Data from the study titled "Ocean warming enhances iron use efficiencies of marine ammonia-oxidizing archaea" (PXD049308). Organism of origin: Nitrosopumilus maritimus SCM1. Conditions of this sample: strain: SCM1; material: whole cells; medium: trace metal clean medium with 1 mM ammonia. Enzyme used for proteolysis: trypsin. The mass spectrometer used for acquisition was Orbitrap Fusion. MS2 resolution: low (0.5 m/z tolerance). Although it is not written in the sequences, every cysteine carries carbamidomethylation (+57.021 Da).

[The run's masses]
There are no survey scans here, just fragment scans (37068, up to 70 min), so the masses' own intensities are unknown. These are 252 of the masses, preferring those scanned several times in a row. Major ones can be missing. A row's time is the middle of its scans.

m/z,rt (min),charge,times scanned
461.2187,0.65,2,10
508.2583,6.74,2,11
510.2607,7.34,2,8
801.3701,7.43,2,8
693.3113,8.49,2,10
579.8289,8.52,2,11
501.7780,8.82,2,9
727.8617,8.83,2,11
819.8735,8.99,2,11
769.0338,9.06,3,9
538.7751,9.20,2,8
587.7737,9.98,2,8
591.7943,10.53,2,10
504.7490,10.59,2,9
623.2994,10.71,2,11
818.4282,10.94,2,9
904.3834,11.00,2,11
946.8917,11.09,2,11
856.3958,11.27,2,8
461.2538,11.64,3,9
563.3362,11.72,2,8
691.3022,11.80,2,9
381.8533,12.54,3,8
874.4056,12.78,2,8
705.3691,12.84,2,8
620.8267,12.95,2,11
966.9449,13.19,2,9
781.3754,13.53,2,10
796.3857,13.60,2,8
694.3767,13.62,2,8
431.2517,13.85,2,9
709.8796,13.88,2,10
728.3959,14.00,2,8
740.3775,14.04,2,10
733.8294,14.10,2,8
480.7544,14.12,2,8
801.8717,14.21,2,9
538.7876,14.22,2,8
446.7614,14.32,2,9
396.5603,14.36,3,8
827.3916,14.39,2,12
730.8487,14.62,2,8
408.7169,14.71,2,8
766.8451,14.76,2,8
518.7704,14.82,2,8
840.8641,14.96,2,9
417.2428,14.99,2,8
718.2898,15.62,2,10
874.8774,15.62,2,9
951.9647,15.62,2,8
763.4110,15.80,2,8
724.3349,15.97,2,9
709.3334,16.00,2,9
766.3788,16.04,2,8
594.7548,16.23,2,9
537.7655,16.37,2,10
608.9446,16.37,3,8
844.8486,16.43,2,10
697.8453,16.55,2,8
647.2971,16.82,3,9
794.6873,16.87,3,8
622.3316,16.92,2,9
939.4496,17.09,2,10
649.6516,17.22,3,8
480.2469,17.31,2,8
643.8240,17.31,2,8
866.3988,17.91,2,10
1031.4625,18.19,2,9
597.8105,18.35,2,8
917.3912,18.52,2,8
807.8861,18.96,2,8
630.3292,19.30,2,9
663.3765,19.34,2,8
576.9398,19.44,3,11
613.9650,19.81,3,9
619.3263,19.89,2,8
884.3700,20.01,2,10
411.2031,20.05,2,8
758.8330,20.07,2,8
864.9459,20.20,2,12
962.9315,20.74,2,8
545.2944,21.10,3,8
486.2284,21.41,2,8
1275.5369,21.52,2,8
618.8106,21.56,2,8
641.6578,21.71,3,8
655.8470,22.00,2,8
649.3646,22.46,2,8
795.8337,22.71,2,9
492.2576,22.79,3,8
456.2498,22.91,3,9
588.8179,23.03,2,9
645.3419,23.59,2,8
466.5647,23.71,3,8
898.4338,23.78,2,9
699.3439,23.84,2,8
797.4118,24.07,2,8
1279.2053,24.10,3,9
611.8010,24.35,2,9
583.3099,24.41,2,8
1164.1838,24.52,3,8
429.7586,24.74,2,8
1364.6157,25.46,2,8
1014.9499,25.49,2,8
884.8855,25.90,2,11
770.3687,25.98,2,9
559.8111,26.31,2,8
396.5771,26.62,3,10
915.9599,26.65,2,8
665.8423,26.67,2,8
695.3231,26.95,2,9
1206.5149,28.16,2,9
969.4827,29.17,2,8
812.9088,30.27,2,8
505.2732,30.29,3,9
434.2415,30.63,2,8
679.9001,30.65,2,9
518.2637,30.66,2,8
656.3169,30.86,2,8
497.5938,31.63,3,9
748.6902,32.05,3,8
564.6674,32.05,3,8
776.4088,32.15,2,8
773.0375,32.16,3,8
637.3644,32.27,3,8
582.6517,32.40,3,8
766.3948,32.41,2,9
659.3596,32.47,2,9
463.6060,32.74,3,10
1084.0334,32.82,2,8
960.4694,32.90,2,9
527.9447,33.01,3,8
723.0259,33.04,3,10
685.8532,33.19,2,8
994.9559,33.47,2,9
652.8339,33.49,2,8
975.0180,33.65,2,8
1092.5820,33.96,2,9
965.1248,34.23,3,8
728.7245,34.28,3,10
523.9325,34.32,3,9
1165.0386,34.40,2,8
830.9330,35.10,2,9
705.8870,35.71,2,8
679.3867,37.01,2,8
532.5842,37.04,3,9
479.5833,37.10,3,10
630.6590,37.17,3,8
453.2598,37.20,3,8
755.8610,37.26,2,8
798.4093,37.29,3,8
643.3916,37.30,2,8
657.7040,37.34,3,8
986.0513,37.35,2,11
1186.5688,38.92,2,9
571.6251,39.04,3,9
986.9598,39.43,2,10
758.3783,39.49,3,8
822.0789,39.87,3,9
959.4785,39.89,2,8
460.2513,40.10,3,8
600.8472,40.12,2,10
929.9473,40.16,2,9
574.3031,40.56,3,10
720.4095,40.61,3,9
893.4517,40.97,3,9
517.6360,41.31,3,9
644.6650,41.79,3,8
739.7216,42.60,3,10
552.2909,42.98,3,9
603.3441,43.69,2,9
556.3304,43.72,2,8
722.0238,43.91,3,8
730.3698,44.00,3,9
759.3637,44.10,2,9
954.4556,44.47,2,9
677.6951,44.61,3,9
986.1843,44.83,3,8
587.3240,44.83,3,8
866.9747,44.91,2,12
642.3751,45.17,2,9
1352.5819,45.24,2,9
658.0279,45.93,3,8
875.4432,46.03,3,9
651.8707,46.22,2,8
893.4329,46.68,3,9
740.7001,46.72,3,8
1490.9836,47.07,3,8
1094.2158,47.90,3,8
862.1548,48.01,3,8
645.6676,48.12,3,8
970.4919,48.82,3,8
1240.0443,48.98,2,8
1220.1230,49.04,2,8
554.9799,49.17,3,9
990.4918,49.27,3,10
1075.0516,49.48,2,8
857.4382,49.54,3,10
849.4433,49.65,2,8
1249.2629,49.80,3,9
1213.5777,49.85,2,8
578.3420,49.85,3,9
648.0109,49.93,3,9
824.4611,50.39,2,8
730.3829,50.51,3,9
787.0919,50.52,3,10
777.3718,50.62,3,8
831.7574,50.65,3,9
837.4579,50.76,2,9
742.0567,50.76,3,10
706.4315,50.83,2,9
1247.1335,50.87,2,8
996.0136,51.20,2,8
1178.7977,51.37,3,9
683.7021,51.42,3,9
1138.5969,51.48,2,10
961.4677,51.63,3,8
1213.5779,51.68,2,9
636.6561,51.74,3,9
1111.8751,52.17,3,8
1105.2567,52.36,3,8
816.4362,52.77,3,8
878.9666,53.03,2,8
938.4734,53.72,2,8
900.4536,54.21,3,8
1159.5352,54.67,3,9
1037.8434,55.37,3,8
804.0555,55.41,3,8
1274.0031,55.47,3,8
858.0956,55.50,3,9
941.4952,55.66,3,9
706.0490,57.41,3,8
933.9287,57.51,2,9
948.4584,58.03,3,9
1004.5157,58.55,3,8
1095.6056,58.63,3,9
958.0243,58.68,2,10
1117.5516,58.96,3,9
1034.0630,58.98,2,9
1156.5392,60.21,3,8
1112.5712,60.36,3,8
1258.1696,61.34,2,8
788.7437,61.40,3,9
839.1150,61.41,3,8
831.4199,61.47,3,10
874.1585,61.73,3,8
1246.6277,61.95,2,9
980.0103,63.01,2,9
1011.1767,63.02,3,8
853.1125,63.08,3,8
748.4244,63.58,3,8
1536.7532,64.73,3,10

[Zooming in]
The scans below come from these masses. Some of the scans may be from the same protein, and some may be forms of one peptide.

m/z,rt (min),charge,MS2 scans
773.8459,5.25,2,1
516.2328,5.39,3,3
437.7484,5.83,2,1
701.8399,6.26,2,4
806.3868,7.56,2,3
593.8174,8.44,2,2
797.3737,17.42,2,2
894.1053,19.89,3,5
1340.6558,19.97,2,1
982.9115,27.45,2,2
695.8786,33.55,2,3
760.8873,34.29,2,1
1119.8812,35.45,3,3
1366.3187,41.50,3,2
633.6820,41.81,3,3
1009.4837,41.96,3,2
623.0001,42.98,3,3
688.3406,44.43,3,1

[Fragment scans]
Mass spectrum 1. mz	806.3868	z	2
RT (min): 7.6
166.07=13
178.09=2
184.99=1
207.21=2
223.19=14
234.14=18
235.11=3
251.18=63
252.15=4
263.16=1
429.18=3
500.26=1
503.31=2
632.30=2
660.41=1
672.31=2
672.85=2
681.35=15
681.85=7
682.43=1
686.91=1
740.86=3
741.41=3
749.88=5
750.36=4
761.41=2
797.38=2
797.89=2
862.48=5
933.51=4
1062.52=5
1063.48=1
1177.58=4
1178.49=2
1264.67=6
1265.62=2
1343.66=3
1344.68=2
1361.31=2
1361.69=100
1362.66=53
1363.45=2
Fragment annotation: y4 = 503.31; y5 +E = 632.30; y6 +E = 761.41; y7 +T = 862.48; y8 +A = 933.51; y9 +E = 1062.52; y10 +D = 1177.58; y11 +S = 1264.67; y12 +P = 1361.69; y12(2+) = 681.35; y13(2+) +H = 749.88; b2 +LH = 251.18; b7 = 750.36; y12-H2O = 1343.66; y12-H2O(2+) = 672.31; y13-H2O(2+) = 740.86; b2-NH3 = 234.14; a2 = 223.19; y9 isotope = 1063.48; y10 isotope = 1178.49; y11 isotope = 1265.62; y12 isotope = 1362.66
Match: LHPSDEATEEQISR
Match confidence: 99%
From: DUF5679 domain-containing protein (Nmar_1591, A9A609)

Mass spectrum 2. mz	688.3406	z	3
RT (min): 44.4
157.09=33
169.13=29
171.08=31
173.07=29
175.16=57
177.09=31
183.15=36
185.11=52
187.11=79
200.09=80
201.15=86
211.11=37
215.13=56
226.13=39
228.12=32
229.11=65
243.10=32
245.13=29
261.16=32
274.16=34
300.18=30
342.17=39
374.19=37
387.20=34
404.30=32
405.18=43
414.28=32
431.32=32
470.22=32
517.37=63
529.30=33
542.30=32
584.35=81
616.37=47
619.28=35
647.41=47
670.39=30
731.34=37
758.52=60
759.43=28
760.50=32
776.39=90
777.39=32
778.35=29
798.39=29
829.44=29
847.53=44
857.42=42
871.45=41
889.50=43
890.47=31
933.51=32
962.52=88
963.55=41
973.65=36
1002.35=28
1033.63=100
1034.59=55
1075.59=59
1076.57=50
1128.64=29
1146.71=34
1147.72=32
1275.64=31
Fragment annotation: y1 +R = 175.16; y3 +ND = 404.30; y4 +L = 517.37; y5 +V = 616.37; y6 +C = 776.39; y7 +I = 889.50; y9 +GE = 1075.59; y11 +SL = 1275.64; b2 +GV = 157.09; b6 = 542.30; y15-H2O(2+) = 829.44; y6 isotope = 777.39; y7 isotope = 890.47; y9 isotope = 1076.57
Match: GVCAPGFVSLGEICVLNDR
Match confidence: 99%
From: Proteinase inhibitor I1 Kazal (Nmar_1015, A9A3H9)

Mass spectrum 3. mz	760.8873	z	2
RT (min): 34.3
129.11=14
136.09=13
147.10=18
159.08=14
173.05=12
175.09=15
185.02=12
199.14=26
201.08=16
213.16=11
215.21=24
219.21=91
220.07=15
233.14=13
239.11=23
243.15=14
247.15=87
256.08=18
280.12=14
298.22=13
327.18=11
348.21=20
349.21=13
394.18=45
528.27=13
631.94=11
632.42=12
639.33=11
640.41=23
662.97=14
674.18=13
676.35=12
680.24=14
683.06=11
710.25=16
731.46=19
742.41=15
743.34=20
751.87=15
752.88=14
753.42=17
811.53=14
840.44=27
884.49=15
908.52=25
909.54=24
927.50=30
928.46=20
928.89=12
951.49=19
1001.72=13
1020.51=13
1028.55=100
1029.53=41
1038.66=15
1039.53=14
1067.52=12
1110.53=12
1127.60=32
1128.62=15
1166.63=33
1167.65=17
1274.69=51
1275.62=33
Fragment annotation: y1 +K = 147.10; y5 = 640.41; y6 +L = 753.42; y7 +S = 840.44; y8 +S = 927.50; y9 +T = 1028.55; y10 +V = 1127.60; y11 +F = 1274.69; b2 +FV = 247.15; b3 +F = 394.18; y1-H2O = 129.11; y10-NH3 = 1110.53; a2 = 219.21; parent-H2O(2+) = 751.87; imm Y = 136.09; y8 isotope = 928.46; y9 isotope = 1029.53; y10 isotope = 1128.62; y11 isotope = 1275.62
Match: FVFVTSSLSNYEK
Match confidence: 99%
From: Methylase (Nmar_1380, A9A2N7)

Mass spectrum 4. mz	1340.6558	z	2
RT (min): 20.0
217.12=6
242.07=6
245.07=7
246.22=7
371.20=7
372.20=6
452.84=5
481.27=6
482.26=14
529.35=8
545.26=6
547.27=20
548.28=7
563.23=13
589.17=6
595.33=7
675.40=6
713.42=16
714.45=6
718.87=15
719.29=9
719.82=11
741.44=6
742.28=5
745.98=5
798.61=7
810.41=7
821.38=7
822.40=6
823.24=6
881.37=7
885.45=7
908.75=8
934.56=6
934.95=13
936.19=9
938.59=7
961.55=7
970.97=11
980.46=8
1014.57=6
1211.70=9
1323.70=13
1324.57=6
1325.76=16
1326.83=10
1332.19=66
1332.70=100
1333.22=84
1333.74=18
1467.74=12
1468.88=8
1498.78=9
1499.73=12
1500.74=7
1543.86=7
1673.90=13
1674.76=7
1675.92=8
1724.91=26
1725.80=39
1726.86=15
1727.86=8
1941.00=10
Fragment annotation: y2 +AR = 246.22; y6 = 713.42; y8 +AT = 885.45; y9 +E = 1014.57; y13 = 1498.78; y15 +PE = 1724.91; b2 +QI = 242.07; b6 = 741.44; y17-H2O(2+) = 961.55; b4-H2O = 481.27; b4-NH3 = 482.26; b5-NH3 = 595.33; b7-H2O = 810.41; b8-H2O = 938.59; y6 isotope = 714.45
Match: QIQELESKPEPEEEEATPEQLAR
Match confidence: 90%
From: DUF5679 domain-containing protein (Nmar_1591, A9A609)

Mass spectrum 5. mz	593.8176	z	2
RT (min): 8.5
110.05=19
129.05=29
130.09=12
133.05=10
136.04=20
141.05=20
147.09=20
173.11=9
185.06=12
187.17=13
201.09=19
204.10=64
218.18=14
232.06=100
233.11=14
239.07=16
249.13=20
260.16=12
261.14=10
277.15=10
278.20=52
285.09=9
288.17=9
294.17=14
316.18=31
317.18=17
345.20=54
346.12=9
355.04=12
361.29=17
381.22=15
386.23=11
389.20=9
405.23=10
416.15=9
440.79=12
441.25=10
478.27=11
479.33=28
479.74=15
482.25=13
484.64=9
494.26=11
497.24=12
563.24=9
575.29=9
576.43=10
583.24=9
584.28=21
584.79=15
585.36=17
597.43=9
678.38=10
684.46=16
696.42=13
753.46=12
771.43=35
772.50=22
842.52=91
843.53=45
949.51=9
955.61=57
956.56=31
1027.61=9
Fragment annotation: y1 +K = 147.09; y2 +I = 260.16; y3 +T = 361.29; y5 +HV = 597.43; y6 +S = 684.46; y7 +S = 771.43; y7(2+) = 386.23; y8 +A = 842.52; y9 +I = 955.61; b2 +CA = 232.06; b3 +I = 345.20; b4 +A = 416.15; y7-H2O = 753.46; a1 = 133.05; a2 = 204.10; parent-H2O(2+) = 584.79; imm H = 110.05; y7 isotope = 772.50; y8 isotope = 843.53; y9 isotope = 956.56
Match: CAIASSHVTIK
Match confidence: 99%
From: Proteinase inhibitor I1 Kazal (Nmar_1015, A9A3H9)

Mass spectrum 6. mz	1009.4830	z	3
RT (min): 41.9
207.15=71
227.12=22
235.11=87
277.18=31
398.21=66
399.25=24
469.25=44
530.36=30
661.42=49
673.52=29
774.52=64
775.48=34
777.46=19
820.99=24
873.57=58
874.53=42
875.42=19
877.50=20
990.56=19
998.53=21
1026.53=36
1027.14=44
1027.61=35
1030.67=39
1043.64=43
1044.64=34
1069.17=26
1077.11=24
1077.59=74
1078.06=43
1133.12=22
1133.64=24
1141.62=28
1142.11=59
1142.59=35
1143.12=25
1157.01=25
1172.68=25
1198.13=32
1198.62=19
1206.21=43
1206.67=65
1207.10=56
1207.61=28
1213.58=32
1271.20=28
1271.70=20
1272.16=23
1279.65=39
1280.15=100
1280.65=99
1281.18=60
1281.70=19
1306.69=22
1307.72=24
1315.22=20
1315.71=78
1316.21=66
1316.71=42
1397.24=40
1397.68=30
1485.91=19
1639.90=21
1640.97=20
Fragment annotation: y4 = 530.36; y5 +M = 661.42; y6 +L = 774.52; y7 +V = 873.57; y9 +GL = 1043.64; y10 +E = 1172.68; y14 = 1639.90; y18(2+) = 1026.53; y19(2+) +T = 1077.11; y20(2+) +E = 1141.62; y21(2+) +E = 1206.21; y22(2+) +F = 1279.65; y23(2+) +A = 1315.22; b2 +AY = 235.11; b3 +Y = 398.21; b4 +A = 469.25; y12-H2O = 1397.68; a2 = 207.15; y6 isotope = 775.48; y7 isotope = 874.53; y9 isotope = 1044.64; y14 isotope = 1640.97
Match: AYYAFEETGNQLSHDQEGLVLMNQIR
Match confidence: 99%
From: Proteinase inhibitor I1 Kazal (Nmar_1015, A9A3H9)

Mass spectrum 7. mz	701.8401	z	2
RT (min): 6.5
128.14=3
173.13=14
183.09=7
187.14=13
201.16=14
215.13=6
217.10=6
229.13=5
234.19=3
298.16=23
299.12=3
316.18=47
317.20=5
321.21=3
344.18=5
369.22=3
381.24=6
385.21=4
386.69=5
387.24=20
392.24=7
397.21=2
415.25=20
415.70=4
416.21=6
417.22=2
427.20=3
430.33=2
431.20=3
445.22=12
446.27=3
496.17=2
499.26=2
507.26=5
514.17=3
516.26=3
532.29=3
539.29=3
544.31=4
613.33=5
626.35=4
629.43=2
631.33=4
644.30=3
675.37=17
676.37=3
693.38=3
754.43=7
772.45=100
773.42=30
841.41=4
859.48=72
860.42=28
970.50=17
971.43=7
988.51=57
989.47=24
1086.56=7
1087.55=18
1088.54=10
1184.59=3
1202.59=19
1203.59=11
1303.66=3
Fragment annotation: y2 +SK = 234.19; y3 +S = 321.21; y4 +A = 392.24; y5 +D = 507.26; y7 +PA = 675.37; y8 +P = 772.45; y8(2+) = 386.69; y9 +S = 859.48; y9(2+) = 430.33; y10 +E = 988.51; y11 +V = 1087.55; y12 +D = 1202.59; y13 +T = 1303.66; b2 +VT = 201.16; b3 +D = 316.18; b4 +V = 415.25; b5 +E = 544.31; b6 +S = 631.33; y2-NH3 = 217.10; y8-H2O = 754.43; y9-H2O = 841.41; y10-H2O = 970.50; y12-H2O = 1184.59; b2-H2O = 183.09; b3-H2O = 298.16; b4-H2O = 397.21; b6-H2O = 613.33; a2 = 173.13; a4 = 387.24; a5 = 516.26; y7 isotope = 676.37; y8 isotope = 773.42; y9 isotope = 860.42; y10 isotope = 989.47; y11 isotope = 1088.54; y12 isotope = 1203.59
Match: VTDVESPPADASSK
Match confidence: 99%
From: Proteinase inhibitor I1 Kazal (Nmar_1015, A9A3H9)

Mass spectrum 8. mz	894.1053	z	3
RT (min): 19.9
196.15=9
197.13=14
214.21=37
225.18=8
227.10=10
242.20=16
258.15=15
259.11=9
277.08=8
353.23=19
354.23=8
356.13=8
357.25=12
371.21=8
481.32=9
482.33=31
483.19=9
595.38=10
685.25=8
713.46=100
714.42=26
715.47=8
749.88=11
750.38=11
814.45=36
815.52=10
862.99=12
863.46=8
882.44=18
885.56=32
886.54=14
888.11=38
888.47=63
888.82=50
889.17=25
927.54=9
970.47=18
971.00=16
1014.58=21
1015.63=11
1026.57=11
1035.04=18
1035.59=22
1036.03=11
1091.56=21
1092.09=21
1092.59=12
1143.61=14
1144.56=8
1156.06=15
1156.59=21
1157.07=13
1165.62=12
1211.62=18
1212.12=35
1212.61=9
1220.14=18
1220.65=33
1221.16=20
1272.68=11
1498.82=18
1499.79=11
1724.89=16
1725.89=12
The same neutral mass as scan 4, in a different charge state and at about the same time. The peaks in common include scan 4's b2, y6, y8, y9, y13 and y15.
Fragment annotation: y6 = 713.46; y6(2+) = 357.25; y7 +T = 814.45; y8 +A = 885.56; y9 +E = 1014.58; y10 +E = 1143.61; y11 +E = 1272.68; y13 +PE = 1498.82; y13(2+) = 749.88; y15 +PE = 1724.89; y15(2+) = 862.99; y17(2+) +SK = 970.47; y18(2+) +E = 1035.04; y19(2+) +L = 1091.56; y20(2+) +E = 1156.06; y21(2+) +Q = 1220.14; b2 +QI = 242.20; b6(2+) = 371.21; b2-NH3 = 225.18; b3-NH3 = 353.23; b4-H2O = 481.32; b4-NH3 = 482.33; b5-NH3 = 595.38; b10-NH3 = 1165.62; a2 = 214.21; parent-H2O(3+) = 888.47; b4-NH3 isotope = 483.19; y6 isotope = 714.42; y7 isotope = 815.52; y8 isotope = 886.54; y9 isotope = 1015.63; y10 isotope = 1144.56; y13 isotope = 1499.79; y15 isotope = 1725.89
Match: QIQELESKPEPEEEEATPEQLAR
Match confidence: 99%
From: DUF5679 domain-containing protein (Nmar_1591, A9A609)

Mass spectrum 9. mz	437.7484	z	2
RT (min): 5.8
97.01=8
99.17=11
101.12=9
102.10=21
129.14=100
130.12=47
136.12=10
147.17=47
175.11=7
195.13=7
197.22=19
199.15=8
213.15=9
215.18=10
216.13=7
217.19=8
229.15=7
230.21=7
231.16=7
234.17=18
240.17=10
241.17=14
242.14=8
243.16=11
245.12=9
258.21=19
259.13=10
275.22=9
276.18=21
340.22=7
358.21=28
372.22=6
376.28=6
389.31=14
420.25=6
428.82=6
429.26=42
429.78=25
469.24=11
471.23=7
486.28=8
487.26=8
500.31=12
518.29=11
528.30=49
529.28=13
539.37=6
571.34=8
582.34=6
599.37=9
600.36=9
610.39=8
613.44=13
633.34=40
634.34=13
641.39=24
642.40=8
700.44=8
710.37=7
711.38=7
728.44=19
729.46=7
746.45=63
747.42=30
Fragment annotation: y1 +K = 147.17; y2 +E = 276.18; y3 +I = 389.31; y4 +E = 518.29; y5 +D = 633.34; y6 +L = 746.45; b4 = 486.28; b5 +I = 599.37; b6 +E = 728.44; y1-H2O = 129.14; y2-H2O = 258.21; y3-NH3 = 372.22; y4-H2O = 500.31; b3-NH3 = 340.22; b4-NH3 = 469.24; b5-NH3 = 582.34; b6-H2O = 710.37; b6-NH3 = 711.38; a1 = 101.12; a6 = 700.44; parent-H2O(2+) = 428.82; y5 isotope = 634.34; y6 isotope = 747.42
Match: KLDEIEK
Match confidence: 99%
From: DUF5679 domain-containing protein (Nmar_1591, A9A609)

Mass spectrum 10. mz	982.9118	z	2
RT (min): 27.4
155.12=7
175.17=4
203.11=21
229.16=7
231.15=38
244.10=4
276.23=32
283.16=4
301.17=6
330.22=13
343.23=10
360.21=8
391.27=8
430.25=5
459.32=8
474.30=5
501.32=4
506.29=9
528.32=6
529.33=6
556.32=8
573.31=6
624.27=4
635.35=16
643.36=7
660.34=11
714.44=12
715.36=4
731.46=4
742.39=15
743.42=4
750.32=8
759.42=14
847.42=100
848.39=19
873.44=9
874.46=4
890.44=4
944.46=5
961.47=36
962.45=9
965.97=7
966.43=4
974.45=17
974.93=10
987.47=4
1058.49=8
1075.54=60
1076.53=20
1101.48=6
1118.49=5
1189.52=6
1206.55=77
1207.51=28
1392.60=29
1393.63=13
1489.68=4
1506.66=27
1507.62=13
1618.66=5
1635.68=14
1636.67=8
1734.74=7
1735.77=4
Fragment annotation: y1 +R = 175.17; y2 +T = 276.23; y3 +D = 391.27; y4 +D = 506.29; y5 +E = 635.35; y6 +D = 750.32; y7 +P = 847.42; y8 +N = 961.47; y9 +N = 1075.54; y10 +M = 1206.55; y11 +W = 1392.60; y12 +N = 1506.66; y13 +E = 1635.68; y14 +V = 1734.74; b2 +VM = 231.15; b3 +V = 330.22; b4 +E = 459.32; b5 +N = 573.31; b6 +W = 759.42; b7 +M = 890.44; b9 +NN = 1118.49; y8-NH3 = 944.46; y9-NH3 = 1058.49; y9-H2O(2+) = 529.33; y10-NH3 = 1189.52; y12-NH3 = 1489.68; y13-NH3 = 1618.66; b5-NH3 = 556.32; b6-NH3 = 742.39; b7-NH3 = 873.44; b8-NH3 = 987.47; b9-NH3 = 1101.48; a2 = 203.11; a6 = 731.46; b6-NH3 isotope = 743.42; y7 isotope = 848.39; b7-NH3 isotope = 874.46; y8 isotope = 962.45; y9 isotope = 1076.53; y10 isotope = 1207.51; y11 isotope = 1393.63; y12 isotope = 1507.62; y13 isotope = 1636.67; y14 isotope = 1735.77
Match: VMVENWMNNPDEDDTR
Match confidence: 99%
From: Proteinase inhibitor I1 Kazal (Nmar_1015, A9A3H9)

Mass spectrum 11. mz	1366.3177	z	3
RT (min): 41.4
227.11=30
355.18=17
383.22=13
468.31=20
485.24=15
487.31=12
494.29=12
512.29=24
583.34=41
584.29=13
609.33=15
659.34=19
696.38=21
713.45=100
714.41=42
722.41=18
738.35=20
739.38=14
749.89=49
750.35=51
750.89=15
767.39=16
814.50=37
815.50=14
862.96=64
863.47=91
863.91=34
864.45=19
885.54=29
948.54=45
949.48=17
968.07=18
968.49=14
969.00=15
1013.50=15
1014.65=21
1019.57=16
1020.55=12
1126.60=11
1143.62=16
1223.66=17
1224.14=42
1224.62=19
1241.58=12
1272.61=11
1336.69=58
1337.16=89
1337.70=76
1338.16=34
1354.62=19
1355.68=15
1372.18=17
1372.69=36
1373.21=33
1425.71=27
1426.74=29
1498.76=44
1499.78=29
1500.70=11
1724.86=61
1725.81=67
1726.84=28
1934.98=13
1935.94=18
Fragment annotation: y4 = 487.31; y6 +PE = 713.45; y7 +T = 814.50; y8 +A = 885.54; y9 +E = 1014.65; y10 +E = 1143.62; y11 +E = 1272.61; y13 +PE = 1498.76; y13(2+) = 749.89; y15 +PE = 1724.86; y15(2+) = 862.96; y17 +PI = 1934.98; y17(2+) = 968.07; y24(2+) = 1336.69; y25(2+) +A = 1372.18; b6 = 659.34; b9 +PQE = 1013.50; b10 +L = 1126.60; b11 +D = 1241.58; b12 +L = 1354.62; b13 +A = 1425.71; y6-NH3 = 696.38; b7-H2O = 738.35; b11-NH3 = 1224.62; b12-NH3 = 1337.70; y22(2+) or b11-H2O = 1223.66; y6 isotope = 714.41; y7 isotope = 815.50; b12 isotope = 1355.68; b13 isotope = 1426.74; y13 isotope = 1499.78; y15 isotope = 1725.81; y17 isotope = 1935.94
Match: ESAEELPQELDLAPEPVADEPIPEPEEEEATPEQLAR
Match confidence: 90%
From: DUF5679 domain-containing protein (Nmar_1591, A9A609)

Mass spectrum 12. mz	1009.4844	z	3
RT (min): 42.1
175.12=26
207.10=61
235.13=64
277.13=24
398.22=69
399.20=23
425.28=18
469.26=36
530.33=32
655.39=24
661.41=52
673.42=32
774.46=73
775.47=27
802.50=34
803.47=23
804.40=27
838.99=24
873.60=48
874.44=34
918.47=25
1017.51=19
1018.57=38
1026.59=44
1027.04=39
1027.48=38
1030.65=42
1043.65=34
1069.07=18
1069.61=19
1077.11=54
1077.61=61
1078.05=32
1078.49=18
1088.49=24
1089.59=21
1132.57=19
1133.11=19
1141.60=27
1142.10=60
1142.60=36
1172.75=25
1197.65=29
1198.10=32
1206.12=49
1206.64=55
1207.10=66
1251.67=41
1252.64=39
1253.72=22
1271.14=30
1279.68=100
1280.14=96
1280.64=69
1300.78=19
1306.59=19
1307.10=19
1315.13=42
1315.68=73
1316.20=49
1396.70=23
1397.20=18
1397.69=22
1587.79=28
The same precursor as scan 6 and at about the same time. Recurring here: scan 6's y9, y10, y18(2+), y19(2+), y20(2+), y21(2+), y22(2+) and y23(2+).
Fragment annotation: y1 +R = 175.12; y4 +NQI = 530.33; y5 +M = 661.41; y6 +L = 774.46; y7 +V = 873.60; y9 +GL = 1043.65; y10 +E = 1172.75; y11 +Q = 1300.78; y18(2+) = 1026.59; y19(2+) +T = 1077.11; y20(2+) +E = 1141.60; y21(2+) +E = 1206.12; y21(3+) = 804.40; y22(2+) +F = 1279.68; y23(2+) +A = 1315.13; y24(2+) +Y = 1396.70; b2 +AY = 235.13; b3 +Y = 398.22; b4 +A = 469.26; y18-H2O(2+) = 1017.51; y20-H2O(2+) = 1132.57; a2 = 207.10; b3 isotope = 399.20; y6 isotope = 775.47
Match: AYYAFEETGNQLSHDQEGLVLMNQIR
Match confidence: 99%
From: Proteinase inhibitor I1 Kazal (Nmar_1015, A9A3H9)

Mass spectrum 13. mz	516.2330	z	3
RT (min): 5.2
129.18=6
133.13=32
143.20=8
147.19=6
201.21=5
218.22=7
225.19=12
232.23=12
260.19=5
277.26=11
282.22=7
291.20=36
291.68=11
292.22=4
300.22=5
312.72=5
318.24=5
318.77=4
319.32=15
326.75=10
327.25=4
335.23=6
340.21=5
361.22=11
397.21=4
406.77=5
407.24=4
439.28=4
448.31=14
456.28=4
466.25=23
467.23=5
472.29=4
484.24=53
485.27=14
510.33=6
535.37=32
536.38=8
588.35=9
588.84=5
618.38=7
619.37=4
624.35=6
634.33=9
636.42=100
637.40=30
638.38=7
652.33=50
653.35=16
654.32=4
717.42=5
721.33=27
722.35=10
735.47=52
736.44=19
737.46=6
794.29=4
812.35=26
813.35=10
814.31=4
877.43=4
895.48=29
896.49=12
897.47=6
Fragment annotation: y1 +K = 147.19; y2 +A = 218.22; y3 +T = 319.32; y4 +E = 448.31; y5 +S = 535.37; y6 +T = 636.42; y7 +V = 735.47; y8 +C = 895.48; b2 +SH = 225.19; b3 +D = 340.21; b4 +G = 397.21; b5 +S = 484.24; b6(2+) +P = 291.20; b7 +A = 652.33; b7(2+) = 326.75; b8 +C = 812.35; b8(2+) = 406.77; y1-H2O = 129.18; y2-NH3 = 201.21; y6-H2O = 618.38; y7-H2O = 717.42; y8-H2O = 877.43; b5-H2O = 466.25; b7-H2O = 634.33; b5-H2O isotope = 467.23; b5 isotope = 485.27; y5 isotope = 536.38; y6 isotope = 637.40; b7 isotope = 653.35; y7 isotope = 736.44; b8 isotope = 813.35; y8 isotope = 896.49
Match: SHDGSPACVTSETAK
Match confidence: 99%
From: Proteinase inhibitor I1 Kazal (Nmar_1015, A9A3H9)

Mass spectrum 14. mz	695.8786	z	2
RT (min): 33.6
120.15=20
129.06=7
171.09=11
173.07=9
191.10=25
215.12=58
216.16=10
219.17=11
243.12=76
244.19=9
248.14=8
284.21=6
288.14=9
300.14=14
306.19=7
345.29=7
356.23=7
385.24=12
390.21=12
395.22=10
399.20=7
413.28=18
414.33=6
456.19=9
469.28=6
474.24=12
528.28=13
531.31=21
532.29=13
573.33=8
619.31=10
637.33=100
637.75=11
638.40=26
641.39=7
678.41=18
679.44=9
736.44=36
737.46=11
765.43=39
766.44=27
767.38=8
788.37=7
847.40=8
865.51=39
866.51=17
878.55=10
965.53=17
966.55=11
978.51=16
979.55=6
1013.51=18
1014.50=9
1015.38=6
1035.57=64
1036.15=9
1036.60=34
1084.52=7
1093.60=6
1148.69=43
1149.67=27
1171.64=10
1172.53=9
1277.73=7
Fragment annotation: y2 +TK = 248.14; y5 +PYE = 637.33; y6 +V = 736.44; y7 +E = 865.51; y8 +L = 978.51; y9 +G = 1035.57; y10 +L = 1148.69; y11 +E = 1277.73; b2 +IE = 243.12; b3 +L = 356.23; b4 +G = 413.28; y1-H2O = 129.06; y5-H2O = 619.31; y7-H2O = 847.40; b4-H2O = 395.22; a2 = 215.12; a4 = 385.24; b4 isotope = 414.33; y6 isotope = 737.46; y7 isotope = 866.51; y8 isotope = 979.55; y10 isotope = 1149.67
Match: IELGLEVPYETK
Match confidence: 99%
From: Proteinase inhibitor I1 Kazal (Nmar_1015, A9A3H9)

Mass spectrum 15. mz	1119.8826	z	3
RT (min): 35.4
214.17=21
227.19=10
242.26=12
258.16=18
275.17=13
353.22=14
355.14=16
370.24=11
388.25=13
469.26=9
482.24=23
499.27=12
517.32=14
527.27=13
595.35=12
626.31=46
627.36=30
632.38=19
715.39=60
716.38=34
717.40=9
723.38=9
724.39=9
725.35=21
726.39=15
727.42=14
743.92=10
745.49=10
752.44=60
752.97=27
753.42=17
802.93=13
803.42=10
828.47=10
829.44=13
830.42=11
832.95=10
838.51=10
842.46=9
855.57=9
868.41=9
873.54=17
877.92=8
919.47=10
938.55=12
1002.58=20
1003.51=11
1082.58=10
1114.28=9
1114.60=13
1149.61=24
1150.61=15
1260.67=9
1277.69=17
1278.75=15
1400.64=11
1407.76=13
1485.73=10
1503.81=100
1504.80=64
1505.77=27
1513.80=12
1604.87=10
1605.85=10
Fragment annotation: y2 +QK = 275.17; y3 +L = 388.25; y4 +E = 517.32; y5 +D = 632.38; y6 +L = 745.49; y7 +Q = 873.54; y8 +E = 1002.58; y9 +F = 1149.61; y10 +Q = 1277.69; y12 +PE = 1503.81; y12(2+) = 752.44; y13 +T = 1604.87; y13(2+) = 802.93; y14(2+) +A = 838.51; b2 +QI = 242.26; b3 +Q = 370.24; b4 +E = 499.27; b7 +LES = 828.47; b9(2+) +KP = 527.27; b15(2+) = 877.92; y2-NH3 = 258.16; y7-H2O = 855.57; y10-NH3 = 1260.67; b3-NH3 = 353.22; b4-NH3 = 482.24; b5-NH3 = 595.35; b6-H2O = 723.38; b6-NH3 = 724.39; b8-H2O = 938.55; b12-NH3 = 1407.76; b14-H2O(2+) = 832.95; a2 = 214.17; parent-H2O(3+) = 1114.28; y8 isotope = 1003.51; y9 isotope = 1150.61; y12 isotope = 1504.80; y13 isotope = 1605.85
Match: QIQELESKPELEEEATPEQFEQLDELQK
Match confidence: 99%
From: DUF5679 domain-containing protein (Nmar_1591, A9A609)

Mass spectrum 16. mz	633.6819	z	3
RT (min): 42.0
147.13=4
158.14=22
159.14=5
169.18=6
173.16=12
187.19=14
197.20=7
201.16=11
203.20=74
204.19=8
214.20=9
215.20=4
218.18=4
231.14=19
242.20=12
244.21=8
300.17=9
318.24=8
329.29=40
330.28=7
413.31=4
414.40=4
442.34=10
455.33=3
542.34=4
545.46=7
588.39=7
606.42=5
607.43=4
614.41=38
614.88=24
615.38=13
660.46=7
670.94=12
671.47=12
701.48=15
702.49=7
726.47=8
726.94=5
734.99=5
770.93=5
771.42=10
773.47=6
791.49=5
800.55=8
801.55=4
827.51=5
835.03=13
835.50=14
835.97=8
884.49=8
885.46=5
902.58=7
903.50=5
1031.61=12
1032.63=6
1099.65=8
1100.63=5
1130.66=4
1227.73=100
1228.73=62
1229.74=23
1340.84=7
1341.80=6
Fragment annotation: y1 +K = 147.13; y4 +ELR = 545.46; y5 +D = 660.46; y6 +L = 773.47; y7 +E = 902.58; y8 +E = 1031.61; y9 +V = 1130.66; y10 +P = 1227.73; y10(2+) = 614.41; y11 +I = 1340.84; y11(2+) = 670.94; y12(2+) +Q = 734.99; y13(2+) +L = 791.49; y14(2+) +S = 835.03; b2 +MV = 231.14; b3 +S = 318.24; b3-H2O = 300.17; b4-H2O = 413.31; b5-NH3 = 542.34; a2 = 203.20; y8 isotope = 1032.63; y10 isotope = 1228.73; y11 isotope = 1341.80
Match: MVSLQIPVEELDELRK
Match confidence: 99%
From: Proteinase inhibitor I1 Kazal (Nmar_1015, A9A3H9)

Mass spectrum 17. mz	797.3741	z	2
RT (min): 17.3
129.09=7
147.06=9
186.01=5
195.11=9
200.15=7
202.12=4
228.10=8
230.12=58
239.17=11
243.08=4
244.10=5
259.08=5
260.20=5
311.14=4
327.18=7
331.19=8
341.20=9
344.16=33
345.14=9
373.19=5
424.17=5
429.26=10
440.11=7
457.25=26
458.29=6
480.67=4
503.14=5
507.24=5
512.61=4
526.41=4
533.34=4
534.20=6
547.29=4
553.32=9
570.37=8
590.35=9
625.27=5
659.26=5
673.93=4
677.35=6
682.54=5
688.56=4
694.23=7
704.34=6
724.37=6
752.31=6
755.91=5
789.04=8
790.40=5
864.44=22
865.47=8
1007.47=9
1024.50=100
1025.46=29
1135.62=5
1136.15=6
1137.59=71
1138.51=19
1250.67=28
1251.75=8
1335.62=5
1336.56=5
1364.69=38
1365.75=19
Fragment annotation: y1 +K = 147.06; y2 +L = 260.20; y3 +A = 331.19; y5 +SD = 533.34; y6 +G = 590.35; y7 +N = 704.34; y8 +C = 864.44; y9 +C = 1024.50; y10 +I = 1137.59; y11 +L = 1250.67; y12 +N = 1364.69; b2 +TQ = 230.12; b3 +N = 344.16; b4 +L = 457.25; b5 +I = 570.37; y1-H2O = 129.09; y9-NH3 = 1007.47; b3-NH3 = 327.18; b4-NH3 = 440.11; b5-NH3 = 553.32; a2 = 202.12; a4 or y4-NH3 = 429.26; b4 isotope = 458.29; y8 isotope = 865.47; y9 isotope = 1025.46; y10 isotope = 1138.51; y11 isotope = 1251.75; y12 isotope = 1365.75
Match: TQNLICCNGSDALK
Match confidence: 99%
From: Methylase (Nmar_1380, A9A2N7)

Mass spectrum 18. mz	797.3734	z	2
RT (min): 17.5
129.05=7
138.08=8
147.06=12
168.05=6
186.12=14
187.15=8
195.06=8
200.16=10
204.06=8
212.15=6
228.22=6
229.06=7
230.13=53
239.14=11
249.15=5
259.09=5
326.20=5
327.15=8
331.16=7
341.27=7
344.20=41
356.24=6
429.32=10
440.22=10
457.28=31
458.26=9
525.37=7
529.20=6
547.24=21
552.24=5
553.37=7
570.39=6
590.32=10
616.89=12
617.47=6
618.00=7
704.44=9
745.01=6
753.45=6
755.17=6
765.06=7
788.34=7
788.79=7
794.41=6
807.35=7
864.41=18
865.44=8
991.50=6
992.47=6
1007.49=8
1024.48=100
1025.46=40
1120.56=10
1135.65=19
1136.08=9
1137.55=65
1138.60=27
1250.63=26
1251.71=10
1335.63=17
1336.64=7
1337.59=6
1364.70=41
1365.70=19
The same precursor as scan 17 and at about the same time. The peaks in common include scan 17's y3, y6, y7, y8, y9, y10, y11 and y12.
Fragment annotation: y1 +K = 147.06; y3 +AL = 331.16; y6 +GSD = 590.32; y7 +N = 704.44; y8 +C = 864.41; y9 +C = 1024.48; y10 +I = 1137.55; y11 +L = 1250.63; y12 +N = 1364.70; b2 +TQ = 230.13; b3 +N = 344.20; b4 +L = 457.28; b5 +I = 570.39; y1-H2O = 129.05; y9-NH3 = 1007.49; y11-H2O(2+) = 616.89; b2-H2O = 212.15; b3-H2O = 326.20; b3-NH3 = 327.15; b4-NH3 = 440.22; b5-H2O = 552.24; b5-NH3 = 553.37; a4 or y4-NH3 = 429.32; y10-NH3 or a10 = 1120.56; parent-H2O(2+) = 788.34; b4 isotope = 458.26; y8 isotope = 865.44; y9 isotope = 1025.46; y10 isotope = 1138.60; y11 isotope = 1251.71; y12 isotope = 1365.70
Match: TQNLICCNGSDALK
Match confidence: 99%
From: Methylase (Nmar_1380, A9A2N7)

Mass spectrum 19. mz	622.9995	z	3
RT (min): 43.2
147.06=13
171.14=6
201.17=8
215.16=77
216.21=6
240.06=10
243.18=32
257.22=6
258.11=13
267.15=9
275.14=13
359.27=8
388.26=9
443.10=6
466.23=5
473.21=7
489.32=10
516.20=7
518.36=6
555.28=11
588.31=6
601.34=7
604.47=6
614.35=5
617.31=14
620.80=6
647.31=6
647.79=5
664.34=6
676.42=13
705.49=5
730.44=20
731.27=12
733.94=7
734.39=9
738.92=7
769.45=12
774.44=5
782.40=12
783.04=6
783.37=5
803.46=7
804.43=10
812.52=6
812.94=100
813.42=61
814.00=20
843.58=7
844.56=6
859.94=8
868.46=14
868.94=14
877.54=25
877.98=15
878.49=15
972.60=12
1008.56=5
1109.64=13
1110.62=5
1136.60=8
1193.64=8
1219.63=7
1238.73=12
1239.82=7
Fragment annotation: y1 +K = 147.06; y2 +Q = 275.14; y3 +L = 388.26; y4 +T = 489.32; y6 +IQ = 730.44; y7 +I = 843.58; y8 +E = 972.60; y9 +H = 1109.64; y9(2+) = 555.28; y10 +E = 1238.73; y11(2+) +I = 676.42; y12(2+) +D = 734.39; y13(2+) +A = 769.45; y14(2+) +S = 812.94; y15(2+) +E = 877.54; b2 +LE = 243.18; b5 +SAD = 516.20; y2-H2O = 257.22; y2-NH3 = 258.11; y15-H2O(2+) = 868.46; a2 = 215.16; a6 = 601.34; y6 isotope = 731.27; y9 isotope = 1110.62; y10 isotope = 1239.82
Match: LESADIEHEIIQTLQK
Match confidence: 99%
From: DUF5679 domain-containing protein (Nmar_1591, A9A609)

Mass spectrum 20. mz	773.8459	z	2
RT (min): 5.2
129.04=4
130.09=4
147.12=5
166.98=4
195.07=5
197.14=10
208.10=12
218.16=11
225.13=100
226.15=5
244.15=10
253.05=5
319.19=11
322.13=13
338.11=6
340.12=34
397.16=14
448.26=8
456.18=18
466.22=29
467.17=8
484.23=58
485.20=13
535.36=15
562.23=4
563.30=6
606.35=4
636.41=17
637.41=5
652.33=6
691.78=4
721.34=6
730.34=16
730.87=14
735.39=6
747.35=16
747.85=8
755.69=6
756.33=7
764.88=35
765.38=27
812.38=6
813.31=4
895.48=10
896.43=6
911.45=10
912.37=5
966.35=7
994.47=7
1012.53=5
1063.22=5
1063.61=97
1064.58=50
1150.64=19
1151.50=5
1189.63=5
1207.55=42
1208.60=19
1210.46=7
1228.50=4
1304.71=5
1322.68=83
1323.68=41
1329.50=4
Same neutral mass as scan 13, at another charge and at about the same time. The peaks in common include scan 13's y1, y2, y3, y4, y5, y6, y7 and y8.
Fragment annotation: y1 +K = 147.12; y2 +A = 218.16; y3 +T = 319.19; y4 +E = 448.26; y5 +S = 535.36; y6 +T = 636.41; y7 +V = 735.39; y8 +C = 895.48; y9 +A = 966.35; y10 +P = 1063.61; y11 +S = 1150.64; y12 +G = 1207.55; y13 +D = 1322.68; y14(2+) +H = 730.34; b2 +SH = 225.13; b3 +D = 340.12; b4 +G = 397.16; b5 +S = 484.23; b7 +PA = 652.33; b8 +C = 812.38; b9 +V = 911.45; b10 +T = 1012.53; b12 +SE = 1228.50; b13 +T = 1329.50; y1-NH3 = 130.09; y12-H2O = 1189.63; y13-H2O = 1304.71; y14-H2O(2+) = 721.34; b2-NH3 = 208.10; b3-H2O = 322.13; b5-H2O = 466.22; b6-H2O = 563.30; b10-H2O = 994.47; b12-H2O = 1210.46; a2 = 197.14; a5 = 456.18; parent-H2O(2+) = 764.88; b5-H2O isotope = 467.17; b5 isotope = 485.20; y6 isotope = 637.41; y8 isotope = 896.43; b9 isotope = 912.37; y10 isotope = 1064.58; y11 isotope = 1151.50; y12 isotope = 1208.60; y13 isotope = 1323.68
Match: SHDGSPACVTSETAK
Match confidence: 99%
From: Proteinase inhibitor I1 Kazal (Nmar_1015, A9A3H9)

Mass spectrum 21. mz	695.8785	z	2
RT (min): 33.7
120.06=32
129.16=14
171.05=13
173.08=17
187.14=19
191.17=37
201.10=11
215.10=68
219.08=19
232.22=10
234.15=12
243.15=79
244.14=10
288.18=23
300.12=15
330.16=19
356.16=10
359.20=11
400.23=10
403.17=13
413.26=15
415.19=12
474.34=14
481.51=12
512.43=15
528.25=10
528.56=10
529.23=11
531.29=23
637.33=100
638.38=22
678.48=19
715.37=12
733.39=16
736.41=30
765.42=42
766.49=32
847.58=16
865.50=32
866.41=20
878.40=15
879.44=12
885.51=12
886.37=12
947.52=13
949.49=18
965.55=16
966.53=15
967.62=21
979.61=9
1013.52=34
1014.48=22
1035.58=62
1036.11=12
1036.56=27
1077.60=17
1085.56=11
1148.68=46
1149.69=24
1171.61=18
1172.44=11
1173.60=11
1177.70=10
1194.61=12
Same precursor as scan 14 and at about the same time. Shared peaks include that scan's b2, b3, b4, y5, y6, y7, y9 and y10.
Fragment annotation: y5 = 637.33; y6 +V = 736.41; y7 +E = 865.50; y9 +GL = 1035.58; y10 +L = 1148.68; b2 +IE = 243.15; b3 +L = 356.16; b4 +G = 413.26; y1-H2O = 129.16; y3-H2O = 359.20; a2 = 215.10; y5 isotope = 638.38; y7 isotope = 866.41; y10 isotope = 1149.69
Match: IELGLEVPYETK
Match confidence: 99%
From: Proteinase inhibitor I1 Kazal (Nmar_1015, A9A3H9)

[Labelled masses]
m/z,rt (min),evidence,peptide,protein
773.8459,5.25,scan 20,SHDGSPACVTSETAK,Proteinase inhibitor I1 Kazal (A9A3H9)
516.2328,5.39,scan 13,SHDGSPACVTSETAK,Proteinase inhibitor I1 Kazal (A9A3H9)
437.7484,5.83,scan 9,KLDEIEK,DUF5679 domain-containing protein (A9A609)
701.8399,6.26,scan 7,VTDVESPPADASSK,Proteinase inhibitor I1 Kazal (A9A3H9)
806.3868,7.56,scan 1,LHPSDEATEEQISR,DUF5679 domain-containing protein (A9A609)
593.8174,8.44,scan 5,CAIASSHVTIK,Proteinase inhibitor I1 Kazal (A9A3H9)
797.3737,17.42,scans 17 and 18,TQNLICCNGSDALK,Methylase (A9A2N7)
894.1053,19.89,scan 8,QIQELESKPEPEEEEATPEQLAR,DUF5679 domain-containing protein (A9A609)
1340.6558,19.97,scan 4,QIQELESKPEPEEEEATPEQLAR,DUF5679 domain-containing protein (A9A609)
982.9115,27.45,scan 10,VMVENWMNNPDEDDTR,Proteinase inhibitor I1 Kazal (A9A3H9)
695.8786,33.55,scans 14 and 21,IELGLEVPYETK,Proteinase inhibitor I1 Kazal (A9A3H9)
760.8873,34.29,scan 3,FVFVTSSLSNYEK,Methylase (A9A2N7)
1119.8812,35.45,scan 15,QIQELESKPELEEEATPEQFEQLDELQK,DUF5679 domain-containing protein (A9A609)
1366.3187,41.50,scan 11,ESAEELPQELDLAPEPVADEPIPEPEEEEATPEQLAR,DUF5679 domain-containing protein (A9A609)
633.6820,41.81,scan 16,MVSLQIPVEELDELRK,Proteinase inhibitor I1 Kazal (A9A3H9)
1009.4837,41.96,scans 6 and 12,AYYAFEETGNQLSHDQEGLVLMNQIR,Proteinase inhibitor I1 Kazal (A9A3H9)
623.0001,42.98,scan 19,LESADIEHEIIQTLQK,DUF5679 domain-containing protein (A9A609)
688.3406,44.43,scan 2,GVCAPGFVSLGEICVLNDR,Proteinase inhibitor I1 Kazal (A9A3H9)

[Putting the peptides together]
- Scans 1, 4, 8, 9, 11, 15 and 19: 6 peptides of DUF5679 domain-containing protein (Nmar_1591, A9A609). These scans cover residues 170-206, 278-300, 392-419, 470-483, 494-509 and 513-519 of its 581 residues.
- Scans 2, 5, 6, 7, 10, 12, 13, 14, 16, 20 and 21: 8 peptides of Proteinase inhibitor I1 Kazal (Nmar_1015, A9A3H9). These scans cover residues 40-55, 63-88, 90-105, 109-120, 174-187, 208-226, 274-288 and 323-333 of its 343 residues.
- Scans 3, 17 and 18: 2 peptides of Methylase (Nmar_1380, A9A2N7). These scans cover residues 71-84 and 134-146 of its 178 residues.